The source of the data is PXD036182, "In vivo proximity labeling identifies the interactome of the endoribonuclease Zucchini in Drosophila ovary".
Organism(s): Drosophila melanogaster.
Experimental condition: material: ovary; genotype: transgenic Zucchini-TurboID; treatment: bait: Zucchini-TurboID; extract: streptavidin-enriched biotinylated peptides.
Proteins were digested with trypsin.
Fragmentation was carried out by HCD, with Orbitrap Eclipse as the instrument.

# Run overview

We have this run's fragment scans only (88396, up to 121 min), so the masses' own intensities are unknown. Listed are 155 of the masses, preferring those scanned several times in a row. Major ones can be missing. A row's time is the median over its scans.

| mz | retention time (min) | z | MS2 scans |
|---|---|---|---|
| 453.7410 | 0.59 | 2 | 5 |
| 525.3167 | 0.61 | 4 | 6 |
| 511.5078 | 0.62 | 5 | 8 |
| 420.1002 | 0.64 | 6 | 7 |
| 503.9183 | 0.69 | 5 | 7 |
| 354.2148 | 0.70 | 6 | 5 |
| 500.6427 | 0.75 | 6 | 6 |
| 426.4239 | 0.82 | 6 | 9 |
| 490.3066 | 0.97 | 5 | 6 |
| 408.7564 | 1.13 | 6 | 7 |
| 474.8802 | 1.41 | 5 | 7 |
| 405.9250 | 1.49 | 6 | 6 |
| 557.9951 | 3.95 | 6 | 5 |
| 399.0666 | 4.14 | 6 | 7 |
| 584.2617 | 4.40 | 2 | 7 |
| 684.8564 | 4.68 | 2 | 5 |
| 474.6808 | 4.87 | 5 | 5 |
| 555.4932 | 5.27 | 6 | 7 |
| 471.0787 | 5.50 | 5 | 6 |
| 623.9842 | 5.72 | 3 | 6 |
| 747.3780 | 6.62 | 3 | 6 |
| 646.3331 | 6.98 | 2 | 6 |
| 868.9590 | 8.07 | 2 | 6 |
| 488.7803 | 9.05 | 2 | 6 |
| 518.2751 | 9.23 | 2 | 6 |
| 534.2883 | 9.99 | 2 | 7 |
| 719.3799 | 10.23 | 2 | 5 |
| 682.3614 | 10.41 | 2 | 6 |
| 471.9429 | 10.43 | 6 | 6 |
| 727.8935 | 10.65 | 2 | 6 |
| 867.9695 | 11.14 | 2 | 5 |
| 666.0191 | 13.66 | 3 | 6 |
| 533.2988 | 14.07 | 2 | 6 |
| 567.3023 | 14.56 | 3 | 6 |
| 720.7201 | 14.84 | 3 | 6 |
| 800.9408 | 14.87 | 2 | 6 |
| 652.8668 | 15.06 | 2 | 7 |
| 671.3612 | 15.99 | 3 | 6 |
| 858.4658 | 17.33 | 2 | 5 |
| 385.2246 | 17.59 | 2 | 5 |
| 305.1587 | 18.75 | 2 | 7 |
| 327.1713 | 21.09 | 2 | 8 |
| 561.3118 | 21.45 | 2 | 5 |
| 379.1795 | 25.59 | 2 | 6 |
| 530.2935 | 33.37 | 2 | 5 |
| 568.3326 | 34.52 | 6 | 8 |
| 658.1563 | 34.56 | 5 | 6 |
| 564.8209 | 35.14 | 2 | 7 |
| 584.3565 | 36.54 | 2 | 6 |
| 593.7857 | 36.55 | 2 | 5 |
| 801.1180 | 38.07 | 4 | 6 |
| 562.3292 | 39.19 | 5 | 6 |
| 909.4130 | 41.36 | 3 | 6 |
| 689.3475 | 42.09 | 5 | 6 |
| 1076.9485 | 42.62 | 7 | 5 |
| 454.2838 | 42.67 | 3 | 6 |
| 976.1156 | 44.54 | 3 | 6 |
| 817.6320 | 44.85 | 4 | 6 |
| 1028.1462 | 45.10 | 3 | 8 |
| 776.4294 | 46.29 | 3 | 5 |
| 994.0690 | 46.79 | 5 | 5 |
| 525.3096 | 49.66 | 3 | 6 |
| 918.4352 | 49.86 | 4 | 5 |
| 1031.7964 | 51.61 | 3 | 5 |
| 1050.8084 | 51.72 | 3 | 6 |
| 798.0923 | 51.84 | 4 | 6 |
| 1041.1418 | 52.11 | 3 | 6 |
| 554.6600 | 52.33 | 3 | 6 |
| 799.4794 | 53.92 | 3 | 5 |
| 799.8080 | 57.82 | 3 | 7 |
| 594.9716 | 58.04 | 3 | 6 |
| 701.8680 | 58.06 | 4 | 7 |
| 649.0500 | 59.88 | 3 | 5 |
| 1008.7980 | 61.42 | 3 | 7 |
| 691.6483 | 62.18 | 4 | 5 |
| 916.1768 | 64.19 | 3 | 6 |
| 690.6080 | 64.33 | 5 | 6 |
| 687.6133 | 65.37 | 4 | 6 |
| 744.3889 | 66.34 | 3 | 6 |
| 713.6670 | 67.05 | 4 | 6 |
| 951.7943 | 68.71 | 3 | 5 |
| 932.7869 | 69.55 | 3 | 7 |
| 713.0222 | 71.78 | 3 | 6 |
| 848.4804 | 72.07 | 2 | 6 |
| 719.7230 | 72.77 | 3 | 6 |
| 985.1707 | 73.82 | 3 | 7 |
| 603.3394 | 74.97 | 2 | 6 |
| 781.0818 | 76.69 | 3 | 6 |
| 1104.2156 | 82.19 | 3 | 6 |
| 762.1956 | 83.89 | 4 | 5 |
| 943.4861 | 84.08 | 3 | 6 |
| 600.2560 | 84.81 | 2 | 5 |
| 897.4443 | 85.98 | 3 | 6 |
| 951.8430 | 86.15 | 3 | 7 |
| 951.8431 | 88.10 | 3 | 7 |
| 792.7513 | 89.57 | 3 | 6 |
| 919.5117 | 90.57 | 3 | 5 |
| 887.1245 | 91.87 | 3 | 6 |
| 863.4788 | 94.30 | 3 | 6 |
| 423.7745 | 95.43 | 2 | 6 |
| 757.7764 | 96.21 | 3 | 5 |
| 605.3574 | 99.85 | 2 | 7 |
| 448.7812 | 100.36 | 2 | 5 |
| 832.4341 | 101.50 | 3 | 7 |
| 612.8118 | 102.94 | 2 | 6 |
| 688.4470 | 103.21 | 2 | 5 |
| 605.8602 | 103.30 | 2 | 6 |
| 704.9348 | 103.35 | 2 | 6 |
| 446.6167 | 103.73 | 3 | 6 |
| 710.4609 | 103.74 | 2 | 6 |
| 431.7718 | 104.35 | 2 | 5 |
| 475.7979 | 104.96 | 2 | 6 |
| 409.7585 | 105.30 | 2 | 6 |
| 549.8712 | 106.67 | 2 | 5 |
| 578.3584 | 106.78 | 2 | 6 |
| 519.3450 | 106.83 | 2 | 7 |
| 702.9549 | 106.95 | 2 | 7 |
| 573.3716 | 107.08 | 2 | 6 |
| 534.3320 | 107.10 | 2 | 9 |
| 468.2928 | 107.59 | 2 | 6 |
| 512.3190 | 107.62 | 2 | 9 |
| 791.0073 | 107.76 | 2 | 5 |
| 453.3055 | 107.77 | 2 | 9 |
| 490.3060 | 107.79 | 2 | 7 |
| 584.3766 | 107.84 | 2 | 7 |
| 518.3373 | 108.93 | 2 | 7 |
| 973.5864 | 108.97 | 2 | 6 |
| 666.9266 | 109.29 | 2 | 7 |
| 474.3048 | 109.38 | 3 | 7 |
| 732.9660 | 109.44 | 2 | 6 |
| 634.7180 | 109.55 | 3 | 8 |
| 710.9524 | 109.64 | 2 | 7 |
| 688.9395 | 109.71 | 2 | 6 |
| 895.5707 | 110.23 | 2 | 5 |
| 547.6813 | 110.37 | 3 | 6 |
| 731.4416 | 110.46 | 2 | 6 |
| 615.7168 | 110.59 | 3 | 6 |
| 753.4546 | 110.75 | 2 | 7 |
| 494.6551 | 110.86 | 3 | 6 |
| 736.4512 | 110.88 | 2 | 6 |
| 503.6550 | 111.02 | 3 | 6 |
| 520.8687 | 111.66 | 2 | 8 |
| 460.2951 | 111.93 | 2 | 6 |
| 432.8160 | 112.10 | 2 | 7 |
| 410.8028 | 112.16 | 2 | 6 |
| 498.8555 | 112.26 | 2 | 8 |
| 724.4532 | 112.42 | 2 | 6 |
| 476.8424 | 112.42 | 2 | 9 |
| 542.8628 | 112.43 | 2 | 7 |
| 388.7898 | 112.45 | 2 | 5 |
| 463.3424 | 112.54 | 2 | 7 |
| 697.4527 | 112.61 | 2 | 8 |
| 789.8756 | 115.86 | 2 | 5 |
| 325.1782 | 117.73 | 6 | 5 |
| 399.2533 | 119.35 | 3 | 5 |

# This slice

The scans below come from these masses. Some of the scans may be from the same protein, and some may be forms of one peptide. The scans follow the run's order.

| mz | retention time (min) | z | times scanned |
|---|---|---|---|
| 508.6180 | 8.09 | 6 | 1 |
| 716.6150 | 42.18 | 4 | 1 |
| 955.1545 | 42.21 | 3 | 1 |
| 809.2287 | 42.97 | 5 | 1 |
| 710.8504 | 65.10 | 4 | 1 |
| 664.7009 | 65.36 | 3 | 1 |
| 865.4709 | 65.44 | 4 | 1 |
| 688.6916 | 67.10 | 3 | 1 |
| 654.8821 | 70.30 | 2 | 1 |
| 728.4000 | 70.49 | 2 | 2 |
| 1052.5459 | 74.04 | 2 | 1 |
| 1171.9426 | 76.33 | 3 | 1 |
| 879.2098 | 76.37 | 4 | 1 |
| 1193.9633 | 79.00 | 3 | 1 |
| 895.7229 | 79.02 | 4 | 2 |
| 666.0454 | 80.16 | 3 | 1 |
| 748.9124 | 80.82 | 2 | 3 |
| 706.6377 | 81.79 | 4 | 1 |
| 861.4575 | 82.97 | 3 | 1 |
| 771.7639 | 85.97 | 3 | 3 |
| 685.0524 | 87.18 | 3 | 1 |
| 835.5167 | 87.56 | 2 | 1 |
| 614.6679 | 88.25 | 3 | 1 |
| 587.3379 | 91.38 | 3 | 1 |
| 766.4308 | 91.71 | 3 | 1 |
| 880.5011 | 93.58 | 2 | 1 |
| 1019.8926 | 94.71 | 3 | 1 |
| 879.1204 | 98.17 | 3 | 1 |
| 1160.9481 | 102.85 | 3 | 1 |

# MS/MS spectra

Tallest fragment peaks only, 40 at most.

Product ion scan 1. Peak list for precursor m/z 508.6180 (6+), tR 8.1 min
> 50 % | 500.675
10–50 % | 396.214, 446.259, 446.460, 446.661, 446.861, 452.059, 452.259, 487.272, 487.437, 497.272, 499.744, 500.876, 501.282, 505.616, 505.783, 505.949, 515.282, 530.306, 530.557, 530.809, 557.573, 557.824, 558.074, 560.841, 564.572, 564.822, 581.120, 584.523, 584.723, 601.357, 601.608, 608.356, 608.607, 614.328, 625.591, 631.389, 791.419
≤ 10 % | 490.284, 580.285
Match: no confident match

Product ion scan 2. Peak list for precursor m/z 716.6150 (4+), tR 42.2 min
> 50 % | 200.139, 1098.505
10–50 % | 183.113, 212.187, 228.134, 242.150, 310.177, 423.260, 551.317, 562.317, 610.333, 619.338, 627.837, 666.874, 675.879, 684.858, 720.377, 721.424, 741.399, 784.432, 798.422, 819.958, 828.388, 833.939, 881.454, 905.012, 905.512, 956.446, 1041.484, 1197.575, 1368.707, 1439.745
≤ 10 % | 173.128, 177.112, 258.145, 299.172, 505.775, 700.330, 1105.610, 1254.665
Match: NIPYKVIHNASIMNAVGC(+57.02)C(+57.02)GLQLYK - 0.99
Identified fragments: y9 at 1098.51 | a2 at 200.14 | y7 at 881.45 | b14^2 at 798.42 | b15^2 at 833.94 | y6 at 721.42 | b2 at 228.13 | y2 at 310.18 | b11^2 at 619.34 | b12-18^2 at 666.87 | y8 at 1041.48 | y4 at 551.32 | int LQ at 242.15 | b13^2 at 741.40 | b11-18^2 at 610.33 | b12^2 at 675.88 | y3 at 423.26 | y10 at 1197.58 | int GLQ at 299.17

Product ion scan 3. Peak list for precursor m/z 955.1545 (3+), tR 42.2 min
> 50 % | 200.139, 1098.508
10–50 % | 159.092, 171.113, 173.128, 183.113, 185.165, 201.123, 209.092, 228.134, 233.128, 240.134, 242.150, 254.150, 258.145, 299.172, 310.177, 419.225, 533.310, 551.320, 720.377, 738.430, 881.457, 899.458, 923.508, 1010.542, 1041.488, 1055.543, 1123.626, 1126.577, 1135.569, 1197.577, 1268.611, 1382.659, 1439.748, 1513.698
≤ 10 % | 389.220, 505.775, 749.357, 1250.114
Same neutral mass as scan 2, at another charge and at about the same time. Shared peaks include scan 2's b2, y2, y4, y7, y8, y9 and y10.
Match: NIPYKVIHNASIMNAVGC(+57.02)C(+57.02)GLQLYK - 0.90
Identified fragments: a2 at 200.14 | y9 at 1098.51 | y10 at 1197.58 | int SI-28 at 173.13 | b2 at 228.13 | y12 at 1382.66 | int AV at 171.11 | int SI-18 at 183.11 | int GLQ at 299.17 | y4 at 551.32 | int LQ at 242.15 | y8 at 1041.49 | y13 at 1513.70 | y11 at 1268.61 | int SI at 201.12 | y7 at 881.46 | int PYKVIH at 738.43 | y4-18 at 533.31 | y2 at 310.18 | int PYK at 389.22

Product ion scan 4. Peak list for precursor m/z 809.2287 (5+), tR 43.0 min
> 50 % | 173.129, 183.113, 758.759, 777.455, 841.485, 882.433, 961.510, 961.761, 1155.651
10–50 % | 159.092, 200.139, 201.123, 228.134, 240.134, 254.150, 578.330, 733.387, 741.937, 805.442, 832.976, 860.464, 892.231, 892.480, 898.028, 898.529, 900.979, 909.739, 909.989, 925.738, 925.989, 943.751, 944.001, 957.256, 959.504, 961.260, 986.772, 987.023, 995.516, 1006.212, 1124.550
Match: VTAATSEAEQKDLMRISSNSQIQATLLPIRSVGVQGDK - 0.60
Identified fragments: a2 at 173.13 | y15^2 at 777.46 | y16^2 at 841.49 | b2-18 at 183.11 | y11 at 1155.65 | b2 at 201.12 | b21^2 at 1124.55 | y14^2 at 741.94 | y17^2 M+1 at 898.53 | y11^2 at 578.33 | y17^2 at 898.03 | b3-18 at 254.15 | int VQ-28 at 200.14 | int VQ at 228.13 | y16-17^2 at 832.98 | b28^3 at 995.52

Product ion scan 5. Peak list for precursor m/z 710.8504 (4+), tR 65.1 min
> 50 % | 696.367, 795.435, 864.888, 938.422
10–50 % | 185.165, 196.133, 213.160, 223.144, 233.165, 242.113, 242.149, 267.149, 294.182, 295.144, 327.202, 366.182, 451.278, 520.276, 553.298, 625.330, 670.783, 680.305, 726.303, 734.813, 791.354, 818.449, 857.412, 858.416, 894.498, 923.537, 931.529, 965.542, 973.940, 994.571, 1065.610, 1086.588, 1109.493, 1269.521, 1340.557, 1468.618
Match: NKPDGLAVVAFFIQAC(+57.02)GEKDC(+57.02)PEFK - 0.99
Identified fragments: b7 at 696.37 | b8 at 795.44 | y15^2 at 938.42 | y14^2 at 864.89 | y13^2 at 791.35 | y16^2 at 973.94 | y11 at 1340.56 | b10 at 965.54 | y12^2 at 734.81 | y12-17^2 at 726.30 | y10 at 1269.52 | y2 at 294.18 | y5 at 680.31 | b6 at 625.33 | y4 at 520.28 | y12 at 1468.62 | y9 at 1109.49 | b9 at 894.50 | int FF at 295.14 | int FF-28 at 267.15 | int IQ at 242.15 | int AFF at 366.18 | y11^2 at 670.78 | int PDGLAV at 553.30

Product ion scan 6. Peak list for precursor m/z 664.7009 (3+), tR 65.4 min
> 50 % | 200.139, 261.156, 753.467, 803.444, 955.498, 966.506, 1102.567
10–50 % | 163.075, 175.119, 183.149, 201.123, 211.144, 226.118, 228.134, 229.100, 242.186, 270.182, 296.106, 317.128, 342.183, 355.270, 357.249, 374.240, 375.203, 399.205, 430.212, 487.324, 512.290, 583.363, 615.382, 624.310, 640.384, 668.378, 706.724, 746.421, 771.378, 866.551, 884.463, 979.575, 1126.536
Match: LKIPMLGIC(+57.02)YGMQLINK - 0.98
Identified fragments: y7 at 803.44 | b7 at 753.47 | y8 at 966.51 | int IN-28 at 200.14 | y2 at 261.16 | y9 at 1126.54 | int IN at 228.13 | b2 at 242.19 | y4 at 487.32 | b3 at 355.27 | y3 at 374.24 | b8 at 866.55 | int PMLGI at 512.29 | int GMQL at 430.21 | y5 at 615.38 | int IP-28 at 183.15 | y6 at 746.42 | int IPM at 342.18 | int PM at 229.10 | int PMLG at 399.21 | b5 at 583.36 | int IP at 211.14 | int GMQ at 317.13

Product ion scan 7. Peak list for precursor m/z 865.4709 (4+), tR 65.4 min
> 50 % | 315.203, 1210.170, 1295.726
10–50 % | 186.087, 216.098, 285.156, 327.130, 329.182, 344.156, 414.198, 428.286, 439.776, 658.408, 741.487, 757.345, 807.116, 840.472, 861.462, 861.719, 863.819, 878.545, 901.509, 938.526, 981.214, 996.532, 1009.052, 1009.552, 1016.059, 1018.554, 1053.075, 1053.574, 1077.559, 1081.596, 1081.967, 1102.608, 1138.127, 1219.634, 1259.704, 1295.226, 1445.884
Match: VGQESQQIAVGTLLEMRSTDLGGPLHSLIIPAK - 0.90
Identified fragments: y3 at 315.20 | y25^2 M+1 at 1295.73 | y23^2 at 1210.17 | int SQ at 216.10 | y19-18^2 M+1 at 1009.55 | y25^2 at 1295.23 | y25^3 at 863.82 | b3 at 285.16 | y13^2 at 658.41 | y24^2 at 1259.70 | y26^3 at 901.51 | int GQ at 186.09 | y23^3 at 807.12 | y19-18^2 at 1009.05 | int AVGT at 329.18 | y7 at 741.49 | int SQQ at 344.16 | b4 at 414.20 | y8 at 878.55 | y4 at 428.29 | y8^2 at 439.78 | b7 at 757.35

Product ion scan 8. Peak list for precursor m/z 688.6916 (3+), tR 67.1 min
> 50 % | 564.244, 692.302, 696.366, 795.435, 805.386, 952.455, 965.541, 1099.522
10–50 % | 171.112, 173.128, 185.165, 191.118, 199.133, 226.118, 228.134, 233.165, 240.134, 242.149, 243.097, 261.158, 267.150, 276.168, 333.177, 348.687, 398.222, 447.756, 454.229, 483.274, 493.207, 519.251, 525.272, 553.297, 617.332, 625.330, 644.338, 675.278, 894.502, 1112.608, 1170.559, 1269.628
Against scan 5, this peptide measures about 776.32 Da lighter. The peaks in common include scan 5's b6, b7, b8, b9 and b10. Shifted by that mass: that scan's y9 to 333.18 (y3 here), y10 to 493.21 (y4 here), y11 to 564.24 (y5 here), y12 to 692.30 (y6 here).
Match: NKPDGLAVVAFFIQAC(+57.02)GEK - 0.99
Identified fragments: b8 at 795.44 | b7 at 696.37 | y8 at 952.46 | y7 at 805.39 | y6 at 692.30 | y9 at 1099.52 | y5 at 564.24 | b10 at 965.54 | y10 at 1170.56 | y4 at 493.21 | y6-17 at 675.28 | b9 at 894.50 | b11 at 1112.61 | b8^2 at 398.22 | int PDGLAV at 553.30 | b2-17 at 226.12 | b9^2 at 447.76 | int FI-28 at 233.17 | int FI at 261.16 | y3 at 333.18 | b6 at 625.33 | int IQ at 242.15 | b10^2 at 483.27 | int GL at 171.11 | b7^2 at 348.69 | int PDGLA at 454.23 | y11 at 1269.63

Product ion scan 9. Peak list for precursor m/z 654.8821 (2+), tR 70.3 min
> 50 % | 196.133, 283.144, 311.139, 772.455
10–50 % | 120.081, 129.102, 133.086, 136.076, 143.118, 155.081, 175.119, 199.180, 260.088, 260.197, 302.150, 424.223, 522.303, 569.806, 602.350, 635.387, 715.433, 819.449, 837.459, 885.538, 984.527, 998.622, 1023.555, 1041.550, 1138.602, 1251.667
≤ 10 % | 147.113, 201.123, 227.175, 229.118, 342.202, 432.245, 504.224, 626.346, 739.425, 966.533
Match: FYLIGLGLGDLK - 0.99
Identified fragments: a2 at 283.14 | b2 at 311.14 | y8 at 772.46 | Imm-F at 120.08 | y9 at 885.54 | y10 at 998.62 | Imm-Y at 136.08 | y6 at 602.35 | y1-18 at 129.10 | b3 at 424.22 | int LI-28 at 199.18 | y7 at 715.43 | y2 at 260.20 | y4 at 432.25 | int LI at 227.18 | int DL-28 at 201.12 | y1 at 147.11 | int DL at 229.12

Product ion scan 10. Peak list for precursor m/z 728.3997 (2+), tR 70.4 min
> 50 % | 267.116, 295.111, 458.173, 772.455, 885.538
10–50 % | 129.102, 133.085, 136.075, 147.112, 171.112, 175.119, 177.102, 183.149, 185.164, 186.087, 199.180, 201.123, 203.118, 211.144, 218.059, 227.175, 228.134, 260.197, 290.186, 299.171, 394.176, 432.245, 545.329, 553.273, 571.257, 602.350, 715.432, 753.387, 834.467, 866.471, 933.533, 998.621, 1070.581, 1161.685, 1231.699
Relative to scan 9, the neutral mass is about 147.04 Da heavier. The peaks in common include that scan's y1, y2, y4, y6, y7, y8, y9 and y10. Shifted by that mass: that scan's b2 to 458.17 (b3 here), b3 to 571.26 (b4 here).
Match: M(+15.99)FYLIGLGLGDLK - 0.99
Identified fragments: y8 at 772.46 | b3 at 458.17 | a2 at 267.12 | b2 at 295.11 | y9 at 885.54 | Imm-Y at 136.08 | y10 at 998.62 | y1-18 at 129.10 | y6 at 602.35 | y11 at 1161.69 | y2 at 260.20 | b3-64 at 394.18 | int LI-28 at 199.18 | int LI at 227.18 | b4 at 571.26 | y4 at 432.25 | int GLG at 228.13 | y7 at 715.43 | int IG at 171.11 | y5 at 545.33 | y1 at 147.11

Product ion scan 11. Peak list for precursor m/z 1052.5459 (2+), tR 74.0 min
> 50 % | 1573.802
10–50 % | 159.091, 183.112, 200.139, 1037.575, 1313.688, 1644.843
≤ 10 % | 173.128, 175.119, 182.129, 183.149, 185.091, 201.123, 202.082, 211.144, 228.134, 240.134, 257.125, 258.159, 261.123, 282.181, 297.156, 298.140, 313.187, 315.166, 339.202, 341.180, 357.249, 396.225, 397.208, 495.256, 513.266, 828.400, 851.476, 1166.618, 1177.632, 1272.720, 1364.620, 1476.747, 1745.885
Match: GSLTTAPYFESVTWIIYR - 0.99
Identified fragments: y12 at 1573.80 | Imm-W at 159.09 | y13 at 1644.84 | int SL-18 at 183.11 | y8 at 1037.58 | y10 at 1313.69 | y9 at 1166.62 | y11 at 1476.75 | int SL-28 at 173.13 | b6-18 at 513.27 | y14 at 1745.89 | y6 at 851.48 | b3-18 at 240.13 | int SL at 201.12 | int PY at 261.12 | b4-18 at 341.18 | y1 at 175.12

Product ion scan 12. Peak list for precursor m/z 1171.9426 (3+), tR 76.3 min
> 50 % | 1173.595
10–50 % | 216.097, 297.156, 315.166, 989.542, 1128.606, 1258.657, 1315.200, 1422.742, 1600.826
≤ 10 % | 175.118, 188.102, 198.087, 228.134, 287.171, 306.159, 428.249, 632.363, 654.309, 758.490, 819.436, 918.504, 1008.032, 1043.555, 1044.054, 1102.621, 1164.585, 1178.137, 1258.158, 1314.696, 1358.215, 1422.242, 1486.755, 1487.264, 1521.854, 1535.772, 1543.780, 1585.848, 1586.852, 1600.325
Match: NTVLNEQSLC(+57.02)VGLARVGQESQQIAVGTLLEMR - 0.99
Identified fragments: y29^2 M+1 at 1600.83 | b2 at 216.10 | y23^2 M+1 at 1258.66 | y26^2 M+1 at 1422.74 | b3 at 315.17 | y9 at 989.54 | y21^2 at 1128.61 | y24^2 M+1 at 1315.20 | b3-18 at 297.16 | y27^2 M+1 at 1487.26 | y25^2 at 1358.22 | y28^2 at 1543.78 | y29^2 at 1600.33 | y19^2 M+1 at 1044.05 | y23^2 at 1258.16 | b2-18 at 198.09 | y2 at 306.16 | y7 at 819.44 | y1 at 175.12 | y24^2 at 1314.70 | b4 at 428.25 | y27^2 at 1486.76 | y10 at 1102.62 | y19^2 at 1043.56 | y22^2 at 1178.14 | y8 at 918.50 | a3 at 287.17 | y26^2 at 1422.24 | int LN at 228.13 | b6-17 at 654.31 | y18^2 at 1008.03 | a2 at 188.10

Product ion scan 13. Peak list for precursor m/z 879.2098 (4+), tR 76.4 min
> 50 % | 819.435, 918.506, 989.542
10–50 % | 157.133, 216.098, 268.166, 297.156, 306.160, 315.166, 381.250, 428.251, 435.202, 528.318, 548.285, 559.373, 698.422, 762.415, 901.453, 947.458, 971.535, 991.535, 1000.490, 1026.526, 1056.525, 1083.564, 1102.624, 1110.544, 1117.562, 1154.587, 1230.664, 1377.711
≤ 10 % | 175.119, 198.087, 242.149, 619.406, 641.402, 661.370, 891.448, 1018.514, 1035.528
The same neutral mass as scan 12, at another charge and at about the same time. The peaks in common include scan 12's b3, b4, y1, y2, y7, y8, y9 and y10.
Match: NTVLNEQSLC(+57.02)VGLARVGQESQQIAVGTLLEMR - 0.90
Identified fragments: y7 at 819.44 | y9 at 989.54 | y8 at 918.51 | b2 at 216.10 | b3 at 315.17 | y10 at 1102.62 | y6 at 762.42 | b3-18 at 297.16 | y4 at 548.29 | y2 at 306.16 | b4 at 428.25 | y3 at 435.20 | y9-18 at 971.54 | y1 at 175.12 | b2-18 at 198.09 | y5 at 661.37 | int QI at 242.15

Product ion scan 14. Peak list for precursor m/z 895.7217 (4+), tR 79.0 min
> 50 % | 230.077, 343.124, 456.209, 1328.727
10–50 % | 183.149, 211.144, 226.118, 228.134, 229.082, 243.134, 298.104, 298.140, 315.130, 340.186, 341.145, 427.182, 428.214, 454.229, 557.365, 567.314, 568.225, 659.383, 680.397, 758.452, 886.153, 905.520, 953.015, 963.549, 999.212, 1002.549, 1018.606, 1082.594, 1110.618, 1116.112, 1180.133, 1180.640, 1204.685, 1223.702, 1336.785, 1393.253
Match: (+42.01)-ADNLEPLEPSLQNLVEQDSLKWIFVGGKGGVGK - 0.90
Identified fragments: y25^2 at 1328.73 | b3 at 343.12 | b4 at 456.21 | int DN at 230.08 | int LEP at 340.19 | int PL at 211.14 | int PL-28 at 183.15 | y10 at 905.52 | y28^3 at 999.21 | y8 at 659.38 | y25^3 at 886.15 | int NLEP at 454.23 | y12 at 1204.69 | y22^2 M+1 at 1180.64 | y19^2 at 1002.55 | a3 at 315.13 | b5-17 at 568.23 | y11 at 1018.61 | b2 at 229.08 | y9 at 758.45 | y18^2 at 953.02 | y26^2 at 1393.25 | a4 at 428.21 | y21^2 at 1116.11 | y22^2 at 1180.13 | int NL at 228.13 | int LE at 243.13

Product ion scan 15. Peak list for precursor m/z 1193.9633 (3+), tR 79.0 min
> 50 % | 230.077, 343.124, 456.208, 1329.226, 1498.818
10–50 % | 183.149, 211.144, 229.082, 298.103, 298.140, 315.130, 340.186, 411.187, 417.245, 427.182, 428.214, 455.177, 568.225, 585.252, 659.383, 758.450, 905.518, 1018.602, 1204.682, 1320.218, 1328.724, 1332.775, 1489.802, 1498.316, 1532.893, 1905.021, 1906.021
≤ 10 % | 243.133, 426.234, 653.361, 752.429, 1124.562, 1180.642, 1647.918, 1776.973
The same neutral mass as scan 14, at another charge and at about the same time. Shared peaks include that scan's b3, b4, y8, y9, y10, y11, y12 and y25^2.
Match: (+42.01)-ADNLEPLEPSLQNLVEQDSLKWIFVGGKGGVGK - 0.90
Identified fragments: b3 at 343.12 | y25^2 M+1 at 1329.23 | y28^2 M+1 at 1498.82 | b4 at 456.21 | int DN at 230.08 | y8 at 659.38 | y25^2 at 1328.72 | y10 at 905.52 | int LEP at 340.19 | y12 at 1204.68 | y28^2 at 1498.32 | a4 at 428.21 | int PL at 211.14 | b5 at 585.25 | y9 at 758.45 | b2 at 229.08 | a3 at 315.13 | b5-17 at 568.23 | int PL-28 at 183.15 | y18 M+1 at 1906.02 | y25-17^2 at 1320.22 | y11 at 1018.60 | y5 at 417.25 | y28-17^2 at 1489.80 | y18 at 1905.02 | y15 at 1532.89 | y13 at 1332.78 | int PSLQNL at 653.36 | int PSLQ at 426.23 | int LE at 243.13 | y16 at 1647.92

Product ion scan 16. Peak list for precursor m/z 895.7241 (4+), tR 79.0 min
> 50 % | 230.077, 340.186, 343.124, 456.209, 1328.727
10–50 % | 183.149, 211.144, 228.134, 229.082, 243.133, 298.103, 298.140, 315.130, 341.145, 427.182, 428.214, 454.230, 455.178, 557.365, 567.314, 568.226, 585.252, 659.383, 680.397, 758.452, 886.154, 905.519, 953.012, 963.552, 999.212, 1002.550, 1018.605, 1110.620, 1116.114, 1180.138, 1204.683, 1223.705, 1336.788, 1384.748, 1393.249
Same neutral mass as scan 15, in a different charge state and at about the same time. Shared peaks include that scan's b4, b5, y8, y9, y10, y11, y12 and y25^2.
Match: (+42.01)-ADNLEPLEPSLQNLVEQDSLKWIFVGGKGGVGK - 0.90
Identified fragments: y25^2 at 1328.73 | b3 at 343.12 | b4 at 456.21 | int LEP at 340.19 | int DN at 230.08 | int PL-28 at 183.15 | int PL at 211.14 | y25^3 at 886.15 | y10 at 905.52 | y28^3 at 999.21 | y8 at 659.38 | int NLEP at 454.23 | y12 at 1204.68 | y21^2 at 1116.11 | y19^2 at 1002.55 | y22^2 at 1180.14 | y9 at 758.45 | a4 at 428.21 | b2 at 229.08 | int NL at 228.13 | y26^2 at 1393.25 | int LE at 243.13 | y11 at 1018.61 | y18^2 at 953.01 | a3 at 315.13 | b5 at 585.25 | b5-17 at 568.23

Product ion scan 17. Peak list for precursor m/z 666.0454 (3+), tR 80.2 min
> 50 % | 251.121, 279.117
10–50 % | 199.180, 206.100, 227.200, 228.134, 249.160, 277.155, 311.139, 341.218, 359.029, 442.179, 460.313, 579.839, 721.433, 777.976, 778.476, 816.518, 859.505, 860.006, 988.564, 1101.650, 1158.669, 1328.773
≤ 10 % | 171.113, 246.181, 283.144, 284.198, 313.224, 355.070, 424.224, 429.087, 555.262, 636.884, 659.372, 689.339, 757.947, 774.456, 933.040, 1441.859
Match: MFYLIGLGLGDLKDITVK - 0.99
Identified fragments: a2 at 251.12 | b2 at 279.12 | y9 at 988.56 | y11 at 1158.67 | y14^2 at 721.43 | b3 at 442.18 | int YL at 277.16 | int YL-28 at 249.16 | y13 at 1328.77 | y11^2 at 579.84 | y16^2 M+1 at 860.01 | y16^2 at 859.51 | int GLG at 228.13 | y15^2 M+1 at 778.48 | y10 at 1101.65 | y15^2 at 777.98 | int FY at 311.14 | y7 at 816.52 | int IGLG at 341.22 | y4 at 460.31 | int IG at 171.11 | int FYL at 424.22 | b4 at 555.26 | y17^2 at 933.04 | y14 at 1441.86 | int FY-28 at 283.14 | int LIG at 284.20 | y2 at 246.18

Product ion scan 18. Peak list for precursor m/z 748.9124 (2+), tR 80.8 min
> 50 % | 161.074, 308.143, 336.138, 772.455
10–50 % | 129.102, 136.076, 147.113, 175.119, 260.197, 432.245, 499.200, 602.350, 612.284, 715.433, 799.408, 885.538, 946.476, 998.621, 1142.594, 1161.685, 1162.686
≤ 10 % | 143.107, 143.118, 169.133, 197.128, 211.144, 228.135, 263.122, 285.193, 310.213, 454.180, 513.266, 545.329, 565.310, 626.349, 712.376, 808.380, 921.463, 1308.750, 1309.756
Against scan 10, this peptide measures about 41.03 Da heavier. The peaks in common include scan 10's y4, y5, y6, y7, y8, y9, y10 and y11. Moved by the same mass: that scan's b2 to 336.14, b3 to 499.20, b4 to 612.28.
Match: (+57.02)-MFYLIGLGLGDLK - 0.80; M(+57.02)FYLIGLGLGDLK - 0.05
Identified fragments for the first candidate: a2 at 308.14 | b2 at 336.14 | y8 at 772.46 | a1 at 161.07 | b3 at 499.20 | y1-18 at 129.10 | y9 at 885.54 | y11 M+1 at 1162.69 | y11 at 1161.69 | Imm-Y at 136.08 | y10 at 998.62 | y6 at 602.35 | y2 at 260.20 | y4 at 432.25 | y1 at 147.11 | b4 at 612.28 | y7 at 715.43 | y12 M+1 at 1309.76 | y12 at 1308.75 | int GLG at 228.14 | y5 at 545.33

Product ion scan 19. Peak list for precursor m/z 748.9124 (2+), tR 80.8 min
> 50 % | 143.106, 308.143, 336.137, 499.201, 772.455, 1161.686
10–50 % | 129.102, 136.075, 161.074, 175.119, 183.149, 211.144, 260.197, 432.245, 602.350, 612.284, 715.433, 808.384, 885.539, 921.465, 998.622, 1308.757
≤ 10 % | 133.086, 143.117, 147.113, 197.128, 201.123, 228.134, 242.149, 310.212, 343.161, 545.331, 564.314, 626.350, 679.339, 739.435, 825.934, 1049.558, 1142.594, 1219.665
Against scan 10, this peptide measures about 41.03 Da heavier. Recurring here: scan 10's y4, y5, y6, y7, y8, y9, y10 and y11. Moved by the same mass: scan 10's b2 to 336.14, b3 to 499.20, b4 to 612.28.
Match: (+57.02)-MFYLIGLGLGDLK - 0.85; M(+57.02)FYLIGLGLGDLK - 0.05
Identified fragments for the first candidate: a2 at 308.14 | y8 at 772.46 | b2 at 336.14 | b3 at 499.20 | y11 at 1161.69 | a1 at 161.07 | y9 at 885.54 | y10 at 998.62 | y6 at 602.35 | y1-18 at 129.10 | Imm-Y at 136.08 | b4 at 612.28 | y2 at 260.20 | y4 at 432.25 | y7 at 715.43 | y12 at 1308.76 | y5 at 545.33 | y1 at 147.11 | int GLG at 228.13 | int GLGD at 343.16

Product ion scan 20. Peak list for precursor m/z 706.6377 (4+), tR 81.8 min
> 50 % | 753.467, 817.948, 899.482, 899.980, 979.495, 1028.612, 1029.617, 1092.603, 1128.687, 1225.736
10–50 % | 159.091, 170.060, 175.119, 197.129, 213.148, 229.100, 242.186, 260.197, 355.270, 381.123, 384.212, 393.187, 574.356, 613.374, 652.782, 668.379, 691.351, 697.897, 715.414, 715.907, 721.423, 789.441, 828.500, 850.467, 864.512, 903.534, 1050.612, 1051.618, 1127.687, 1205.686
Compared with scan 6, the neutral mass is about 831.44 Da heavier. Shared peaks include scan 6's b2, b3 and b7. Shifted by that mass: that scan's y2 to 1092.60 (y10 here), y3 to 1205.69 (y11 here).
Match: LKIPMLGIC(+57.02)YGMQLINKEFGGTVLK - 0.99
Identified fragments: y15^2 at 817.95 | y17^2 at 979.50 | y16^2 M+1 at 899.98 | b7 at 753.47 | y16^2 at 899.48 | y10 at 1092.60 | b2 at 242.19 | y7 at 721.42 | y8 at 850.47 | y2 at 260.20 | y11 at 1205.69 | y6 at 574.36 | b3 at 355.27 | int PM at 229.10 | y14^2 at 789.44 | int C(+57.02)YG at 381.12

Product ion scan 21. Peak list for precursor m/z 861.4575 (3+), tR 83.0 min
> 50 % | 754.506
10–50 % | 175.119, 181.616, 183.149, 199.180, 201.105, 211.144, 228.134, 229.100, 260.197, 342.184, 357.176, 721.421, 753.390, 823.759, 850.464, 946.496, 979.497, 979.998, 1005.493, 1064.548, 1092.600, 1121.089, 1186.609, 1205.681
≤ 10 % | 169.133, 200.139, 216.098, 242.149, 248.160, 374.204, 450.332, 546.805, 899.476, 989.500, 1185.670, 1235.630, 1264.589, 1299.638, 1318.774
Relative to scan 20, the neutral mass is about 241.17 Da lighter. Shared peaks include that scan's y2, y7, y8, y10, y11, y16^2 and y17^2.
Match: IPMLGIC(+57.02)YGMQLINKEFGGTVLK - 0.99
Identified fragments: y19^2 at 1064.55 | b3 at 342.18 | y10 at 1092.60 | y17^2 M+1 at 980.00 | y20^2 at 1121.09 | int PM at 229.10 | b2 at 211.14 | y22^3 at 823.76 | y17^2 at 979.50 | y21^2 at 1186.61 | y8 at 850.46 | a2 at 183.15 | y11 at 1205.68 | y2 at 260.20 | b9 at 1005.49 | int PM-28 at 201.11 | int IN at 228.13 | y7 at 721.42 | int IN-28 at 200.14 | b11 at 1264.59 | y10^2 at 546.81 | y16^2 at 899.48 | int GGT at 216.10 | int QL at 242.15 | y12 at 1318.77

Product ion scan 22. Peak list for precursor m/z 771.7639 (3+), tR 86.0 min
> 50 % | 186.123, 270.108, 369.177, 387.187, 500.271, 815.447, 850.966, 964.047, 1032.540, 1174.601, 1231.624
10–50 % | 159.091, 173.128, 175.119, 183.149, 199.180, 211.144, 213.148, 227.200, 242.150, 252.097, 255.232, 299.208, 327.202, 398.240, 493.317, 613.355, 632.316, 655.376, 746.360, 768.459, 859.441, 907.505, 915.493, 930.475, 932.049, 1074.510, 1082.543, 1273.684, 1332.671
Match: (+42.01)-ASSVILAGLSVAAVGFAGKHLM(+15.99)R - 0.90
Identified fragments: b4-18 at 369.18 | b3-18 at 270.11 | b4 at 387.19 | b5 at 500.27 | int GK at 186.12 | y16^2 at 815.45 | y17^2 at 850.97 | y9 at 1032.54 | y19^2 at 964.05 | y18^2 at 907.51 | y1 at 175.12 | y12 at 1273.68 | y19-64^2 at 932.05 | int LAG at 242.15 | b6 at 613.36

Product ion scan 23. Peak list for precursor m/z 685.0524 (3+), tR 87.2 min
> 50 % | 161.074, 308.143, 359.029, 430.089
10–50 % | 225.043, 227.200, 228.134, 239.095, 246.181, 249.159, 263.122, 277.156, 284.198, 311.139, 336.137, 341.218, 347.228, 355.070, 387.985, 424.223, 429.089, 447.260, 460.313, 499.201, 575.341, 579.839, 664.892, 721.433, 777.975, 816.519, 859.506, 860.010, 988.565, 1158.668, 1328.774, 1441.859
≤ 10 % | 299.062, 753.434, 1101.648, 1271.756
Match: (+57.02)-MFYLIGLGLGDLKDITVK - 0.45; M(+57.02)FYLIGLGLGDLKDITVK - 0.15
Identified fragments for the first candidate: a2 at 308.14 | a1 at 161.07 | b2 at 336.14 | y9 at 988.57 | y11 at 1158.67 | y13^2 at 664.89 | b3 at 499.20 | y14^2 at 721.43 | y13 at 1328.77 | y16^2 M+1 at 860.01 | int YL-28 at 249.16 | y15^2 at 777.98 | int YL at 277.16 | y11^2 at 579.84 | y16^2 at 859.51 | y14 at 1441.86 | int FY at 311.14 | int IGLG at 341.22 | int GLG at 228.13 | y3 at 347.23 | int LIG at 284.20 | y5 at 575.34 | y2 at 246.18 | int FYL at 424.22 | int YLIG at 447.26 | y4 at 460.31 | y7 at 816.52 | y10 at 1101.65 | y12 at 1271.76

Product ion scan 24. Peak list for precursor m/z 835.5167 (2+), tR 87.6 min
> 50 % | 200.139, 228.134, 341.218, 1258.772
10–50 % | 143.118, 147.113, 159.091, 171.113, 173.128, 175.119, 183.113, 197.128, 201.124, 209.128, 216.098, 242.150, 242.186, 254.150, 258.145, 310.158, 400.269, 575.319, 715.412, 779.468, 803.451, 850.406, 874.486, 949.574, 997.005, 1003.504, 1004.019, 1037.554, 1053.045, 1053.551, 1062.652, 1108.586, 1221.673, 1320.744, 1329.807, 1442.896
Match: NIIAPVIGISVVFLSK - 0.90
Identified fragments: b2 at 228.13 | a2 at 200.14 | y12 at 1258.77 | b3 at 341.22 | y13 at 1329.81 | y9 at 949.57 | int PV at 197.13 | y10 at 1062.65 | y14 at 1442.90 | int IS-28 at 173.13 | y1 at 147.11 | int IS at 201.12 | int IG-28 at 143.12 | y7 at 779.47 | int IS-18 at 183.11 | int IG at 171.11 | int GIS at 258.15

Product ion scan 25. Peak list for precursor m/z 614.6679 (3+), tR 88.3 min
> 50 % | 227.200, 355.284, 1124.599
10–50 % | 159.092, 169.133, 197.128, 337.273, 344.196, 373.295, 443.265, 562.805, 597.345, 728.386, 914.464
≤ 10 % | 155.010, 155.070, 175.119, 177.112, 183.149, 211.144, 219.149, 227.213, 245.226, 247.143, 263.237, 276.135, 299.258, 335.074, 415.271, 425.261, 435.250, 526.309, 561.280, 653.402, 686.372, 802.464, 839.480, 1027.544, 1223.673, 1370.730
Match: AGFPVFVPLWMATHLR - 0.99
Identified fragments: y9 at 1124.60 | y9^2 at 562.81 | int FPV at 344.20 | y5 at 597.35 | y7 at 914.46 | y6 at 728.39 | Imm-W at 159.09 | int PVFV at 443.27 | int PVFVPL at 653.40 | y4 at 526.31 | y11 at 1370.73 | y8 at 1027.54 | y3 at 425.26 | y10 at 1223.67 | y1 at 175.12 | b3 at 276.14

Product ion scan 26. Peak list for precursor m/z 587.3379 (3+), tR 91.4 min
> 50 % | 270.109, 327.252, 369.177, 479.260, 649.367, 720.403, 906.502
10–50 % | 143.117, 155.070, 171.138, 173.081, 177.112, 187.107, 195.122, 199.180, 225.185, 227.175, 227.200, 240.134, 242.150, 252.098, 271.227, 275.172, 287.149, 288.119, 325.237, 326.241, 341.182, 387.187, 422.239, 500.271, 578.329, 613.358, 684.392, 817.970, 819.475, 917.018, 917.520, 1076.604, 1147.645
Against scan 22, this peptide measures about 553.28 Da lighter. Recurring here: scan 22's b4, b5 and b6. Moved by the same mass: scan 22's y9 to 479.26 (y5 here), y12 to 720.40 (y8 here).
Match: (+42.01)-ASSVILAGLSVAAVGFAGK - 0.99
Identified fragments: y8 at 720.40 | y7 at 649.37 | b4-18 at 369.18 | b3-18 at 270.11 | y5 at 479.26 | y10 at 906.50 | y6 at 578.33 | b5 at 500.27 | b4 at 387.19 | y13 at 1147.65 | y3 at 275.17 | y9 at 819.48 | y12 at 1076.60 | b3 at 288.12 | y2-17 at 187.11 | int IL-28 at 199.18 | int LAG at 242.15 | int VIL at 326.24 | int IL at 227.18 | y4 at 422.24 | b7 at 684.39 | b6 at 613.36 | y5^2 at 240.13

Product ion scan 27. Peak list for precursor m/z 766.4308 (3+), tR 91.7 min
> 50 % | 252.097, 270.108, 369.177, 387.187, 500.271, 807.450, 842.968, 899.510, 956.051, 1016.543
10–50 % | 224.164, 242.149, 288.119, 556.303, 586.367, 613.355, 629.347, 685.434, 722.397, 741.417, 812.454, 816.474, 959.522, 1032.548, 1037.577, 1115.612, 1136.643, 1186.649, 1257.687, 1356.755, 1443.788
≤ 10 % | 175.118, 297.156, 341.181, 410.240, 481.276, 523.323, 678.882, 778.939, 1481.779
Compared with scan 22, the neutral mass is about 16.00 Da lighter. The peaks in common include scan 22's b4, b5, b6 and y1. Moved by the same mass, divided by the ion's charge: scan 22's y9 to 1016.54, y12 to 1257.69, y16^2 to 807.45, y17^2 to 842.97, y18^2 to 899.51.
Match: (+42.01)-ASSVILAGLSVAAVGFAGKHLMR - 0.99
Identified fragments: y9 at 1016.54 | b4-18 at 369.18 | b4 at 387.19 | y16^2 at 807.45 | b3-18 at 270.11 | b5 at 500.27 | y17^2 at 842.97 | y19^2 at 956.05 | y18^2 at 899.51 | y12 at 1257.69 | y11 at 1186.65 | y10 at 1115.61 | y14 at 1443.79 | y14^2 at 722.40 | b8 at 741.42 | b3 at 288.12 | y7 at 812.45 | b6 at 613.36 | y8 at 959.52 | y4 at 556.30 | y13 at 1356.76 | int LAG at 242.15 | y12^2 at 629.35 | y15^2 at 778.94 | y13^2 at 678.88 | y1 at 175.12

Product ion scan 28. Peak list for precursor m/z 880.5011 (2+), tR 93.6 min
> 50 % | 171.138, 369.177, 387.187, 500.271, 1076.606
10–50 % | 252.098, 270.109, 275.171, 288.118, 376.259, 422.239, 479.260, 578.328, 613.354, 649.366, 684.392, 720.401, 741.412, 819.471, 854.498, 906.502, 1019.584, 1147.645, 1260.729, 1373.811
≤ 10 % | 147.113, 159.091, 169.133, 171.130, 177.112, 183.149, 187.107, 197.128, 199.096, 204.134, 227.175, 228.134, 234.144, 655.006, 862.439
Same neutral mass as scan 26, at another charge, but 2 min later. The peaks in common include scan 26's y5, y6, y7, y8, y9, y10, y12 and y13.
Match: (+42.01)-ASSVILAGLSVAAVGFAGK - 0.99
Identified fragments: b5 at 500.27 | b4 at 387.19 | b4-18 at 369.18 | y12 at 1076.61 | b6 at 613.35 | y5 at 479.26 | y13 at 1147.65 | y10 at 906.50 | b3-18 at 270.11 | y7 at 649.37 | b8 at 741.41 | y8 at 720.40 | y14 at 1260.73 | b7 at 684.39 | y6 at 578.33 | y9 at 819.47 | y15 at 1373.81 | y11 at 1019.58 | y3 at 275.17 | b9 at 854.50 | b3 at 288.12 | y4 at 422.24 | y2 at 204.13 | int IL at 227.18 | y2-17 at 187.11 | y1 at 147.11 | int AVG at 228.13

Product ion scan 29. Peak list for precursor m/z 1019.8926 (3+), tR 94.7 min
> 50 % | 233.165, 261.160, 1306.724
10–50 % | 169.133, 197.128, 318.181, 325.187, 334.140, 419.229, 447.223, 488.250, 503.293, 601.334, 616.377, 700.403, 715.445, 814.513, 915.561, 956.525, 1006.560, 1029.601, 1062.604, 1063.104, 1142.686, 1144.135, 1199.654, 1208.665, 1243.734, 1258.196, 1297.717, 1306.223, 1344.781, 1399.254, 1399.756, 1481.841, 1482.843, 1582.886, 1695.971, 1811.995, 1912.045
Match: IFGEPVQYLVTDITHTTLNTVVLSQLR - 0.99
Identified fragments: y23^2 M+1 at 1306.72 | a2 at 233.17 | b2 at 261.16 | int PVQ at 325.19 | y23^2 at 1306.22 | b3 at 318.18 | y12 at 1344.78 | y14 at 1582.89 | y9 at 1029.60 | y11 at 1243.73 | y13 M+1 at 1482.84 | y19^2 M+1 at 1063.10 | int PVQY at 488.25 | y25^2 M+1 at 1399.76 | y13 at 1481.84 | int PV-28 at 169.13 | int FGE at 334.14 | y6 at 715.45 | y20^2 at 1144.14 | int PVQYL at 601.33 | a4 at 419.23 | b4 at 447.22 | y23-17^2 at 1297.72 | y17 at 1912.05 | y21-17^2 at 1199.65 | y10 at 1142.69 | int PV at 197.13 | y5 at 616.38 | y17^2 at 956.53 | y4 at 503.29 | y8 at 915.56 | y15 at 1695.97 | int PVQYLV at 700.40 | y19^2 at 1062.60 | y25^2 at 1399.25 | y7 at 814.51

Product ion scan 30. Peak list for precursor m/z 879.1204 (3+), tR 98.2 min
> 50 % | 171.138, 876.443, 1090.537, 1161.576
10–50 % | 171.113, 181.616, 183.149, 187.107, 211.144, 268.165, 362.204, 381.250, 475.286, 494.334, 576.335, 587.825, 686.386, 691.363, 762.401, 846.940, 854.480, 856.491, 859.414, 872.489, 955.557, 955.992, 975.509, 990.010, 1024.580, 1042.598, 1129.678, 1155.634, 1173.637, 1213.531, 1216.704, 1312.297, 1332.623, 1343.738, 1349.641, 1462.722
Match: VAPLLSQFVSMLGMADVNADTLSQK - 0.99
Identified fragments: y8 at 876.44 | y11 at 1161.58 | y10 at 1090.54 | y13 at 1349.64 | y3 at 362.20 | y9 at 975.51 | b11 at 1173.64 | y6 at 691.36 | y5 at 576.34 | y7 at 762.40 | b10-18 at 1024.58 | int PL at 211.14 | int PL-28 at 183.15 | b4 at 381.25 | y14 at 1462.72 | b8 at 856.49 | int PLLSQF at 686.39 | b9 at 955.56 | b13 at 1343.74 | b5 at 494.33 | y4 at 475.29 | b11-18 at 1155.63 | b3 at 268.17 | int VS at 187.11 | y8-17 at 859.41 | b10 at 1042.60 | b2 at 171.11 | y13-17 at 1332.62

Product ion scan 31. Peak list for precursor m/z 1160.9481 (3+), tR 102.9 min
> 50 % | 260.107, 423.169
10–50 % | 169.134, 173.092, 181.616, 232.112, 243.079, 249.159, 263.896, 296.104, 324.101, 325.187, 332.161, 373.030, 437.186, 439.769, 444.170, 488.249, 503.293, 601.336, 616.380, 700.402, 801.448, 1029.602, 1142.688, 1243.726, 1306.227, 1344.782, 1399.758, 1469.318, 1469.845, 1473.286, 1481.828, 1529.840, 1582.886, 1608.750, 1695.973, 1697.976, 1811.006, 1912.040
Match: VC(+57.02)YIFGEPVQYLVTDITHTTLNTVVLSQLR picked at isotope +1 - 0.90
Identified fragments: b2 at 260.11 | b3 at 423.17 | y14 at 1582.89 | y23^2 at 1306.23 | y17 at 1912.04 | int PVQ at 325.19 | y13 at 1481.83 | int C(+57.02)Y at 324.10 | y12 at 1344.78 | int PVQYLV at 700.40 | int PVQY at 488.25 | y16 at 1811.01 | y11 at 1243.73 | int C(+57.02)YI at 437.19 | int PVQYL at 601.34 | y10 at 1142.69 | y15 at 1695.97 | a2 at 232.11 | y9 at 1029.60 | y5 at 616.38 | y4 at 503.29 | int C(+57.02)Y-28 at 296.10

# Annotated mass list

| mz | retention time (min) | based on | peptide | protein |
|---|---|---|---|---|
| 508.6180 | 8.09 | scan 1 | unlabelled | - |
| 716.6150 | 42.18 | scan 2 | NIPYKVIHNASIMNAVGC(+57.02)C(+57.02)GLQLYK | Dph5 |
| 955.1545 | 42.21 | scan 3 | NIPYKVIHNASIMNAVGC(+57.02)C(+57.02)GLQLYK | Dph5 |
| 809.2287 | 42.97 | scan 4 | VTAATSEAEQKDLMRISSNSQIQATLLPIRSVGVQGDK (uncertain) | bur, if the peptide is right |
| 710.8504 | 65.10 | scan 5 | NKPDGLAVVAFFIQAC(+57.02)GEKDC(+57.02)PEFK | CAH3 |
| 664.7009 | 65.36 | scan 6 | LKIPMLGIC(+57.02)YGMQLINK | bur |
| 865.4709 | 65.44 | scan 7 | VGQESQQIAVGTLLEMRSTDLGGPLHSLIIPAK | Dph5 |
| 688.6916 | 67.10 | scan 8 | NKPDGLAVVAFFIQAC(+57.02)GEK | CAH3 |
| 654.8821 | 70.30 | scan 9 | FYLIGLGLGDLK | Dph5 |
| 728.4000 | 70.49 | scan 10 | M(+15.99)FYLIGLGLGDLK | Dph5 |
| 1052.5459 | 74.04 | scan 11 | GSLTTAPYFESVTWIIYR | CAH3 |
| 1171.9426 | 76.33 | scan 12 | NTVLNEQSLC(+57.02)VGLARVGQESQQIAVGTLLEMR | Dph5 |
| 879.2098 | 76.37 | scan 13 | NTVLNEQSLC(+57.02)VGLARVGQESQQIAVGTLLEMR | Dph5 |
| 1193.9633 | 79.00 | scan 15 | (+42.01)-ADNLEPLEPSLQNLVEQDSLKWIFVGGKGGVGK | CG1598 |
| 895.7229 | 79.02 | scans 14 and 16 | (+42.01)-ADNLEPLEPSLQNLVEQDSLKWIFVGGKGGVGK | CG1598 |
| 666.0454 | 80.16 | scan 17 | MFYLIGLGLGDLKDITVK | Dph5 |
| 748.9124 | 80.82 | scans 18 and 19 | (+57.02)-MFYLIGLGLGDLK (site uncertain) | Dph5 |
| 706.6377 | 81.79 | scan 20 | LKIPMLGIC(+57.02)YGMQLINKEFGGTVLK | bur |
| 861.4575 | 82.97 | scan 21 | IPMLGIC(+57.02)YGMQLINKEFGGTVLK | bur |
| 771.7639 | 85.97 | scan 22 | (+42.01)-ASSVILAGLSVAAVGFAGKHLM(+15.99)R | Tim14 |
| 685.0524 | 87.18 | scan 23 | (+57.02)-MFYLIGLGLGDLKDITVK (only a guess) | Dph5, if the peptide is right |
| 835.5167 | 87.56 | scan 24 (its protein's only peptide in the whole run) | NIIAPVIGISVVFLSK | FI21838p1 (Q9VEU9) (rests on one peptide) |
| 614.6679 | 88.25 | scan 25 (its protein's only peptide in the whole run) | AGFPVFVPLWMATHLR | Psf2 (rests on one peptide) |
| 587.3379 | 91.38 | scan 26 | (+42.01)-ASSVILAGLSVAAVGFAGK | Tim14 |
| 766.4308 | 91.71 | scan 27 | (+42.01)-ASSVILAGLSVAAVGFAGKHLMR | Tim14 |
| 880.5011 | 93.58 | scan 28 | (+42.01)-ASSVILAGLSVAAVGFAGK | Tim14 |
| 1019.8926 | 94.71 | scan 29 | IFGEPVQYLVTDITHTTLNTVVLSQLR | bur |
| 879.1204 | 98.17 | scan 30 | VAPLLSQFVSMLGMADVNADTLSQK | CG1598 |
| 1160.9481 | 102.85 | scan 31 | VC(+57.02)YIFGEPVQYLVTDITHTTLNTVVLSQLR picked at isotope +1 | bur |

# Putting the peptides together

- Scans 2, 3, 7, 9, 10, 12, 13, 17, 18 and 19: 6 peptides of diphthine methyl ester synthase (Dph5, Q8IN02). These scans cover residues 1-18, 102-126 and 210-257 of its 281 residues. Scan 23 may belong here too.
- Scans 5, 8 and 11: 3 peptides of Carbonic anhydrase 3, isoform A (CAH3, Q9W3C8). These scans cover residues 114-138 and 178-195 of its 250 residues.
- Scans 6, 20, 21, 29 and 31: 5 peptides of GMP synthase (glutamine-hydrolyzing) (bur, Q8WSN4). These scans cover residues 87-111 and 549-578 of its 720 residues. Scan 4 may belong here too.
- Scans 14, 15, 16 and 30: 2 peptides of ATPase ASNA1 homolog (CG1598, Q7JWD3). These scans cover residues 2-34 and 182-206 of its 336 residues.
- Scans 22, 26, 27 and 28: 2 peptides of Mitochondrial import inner membrane translocase subunit TIM14 (Tim14, Q9VTJ8). These scans cover residues 2-24 of its 118 residues.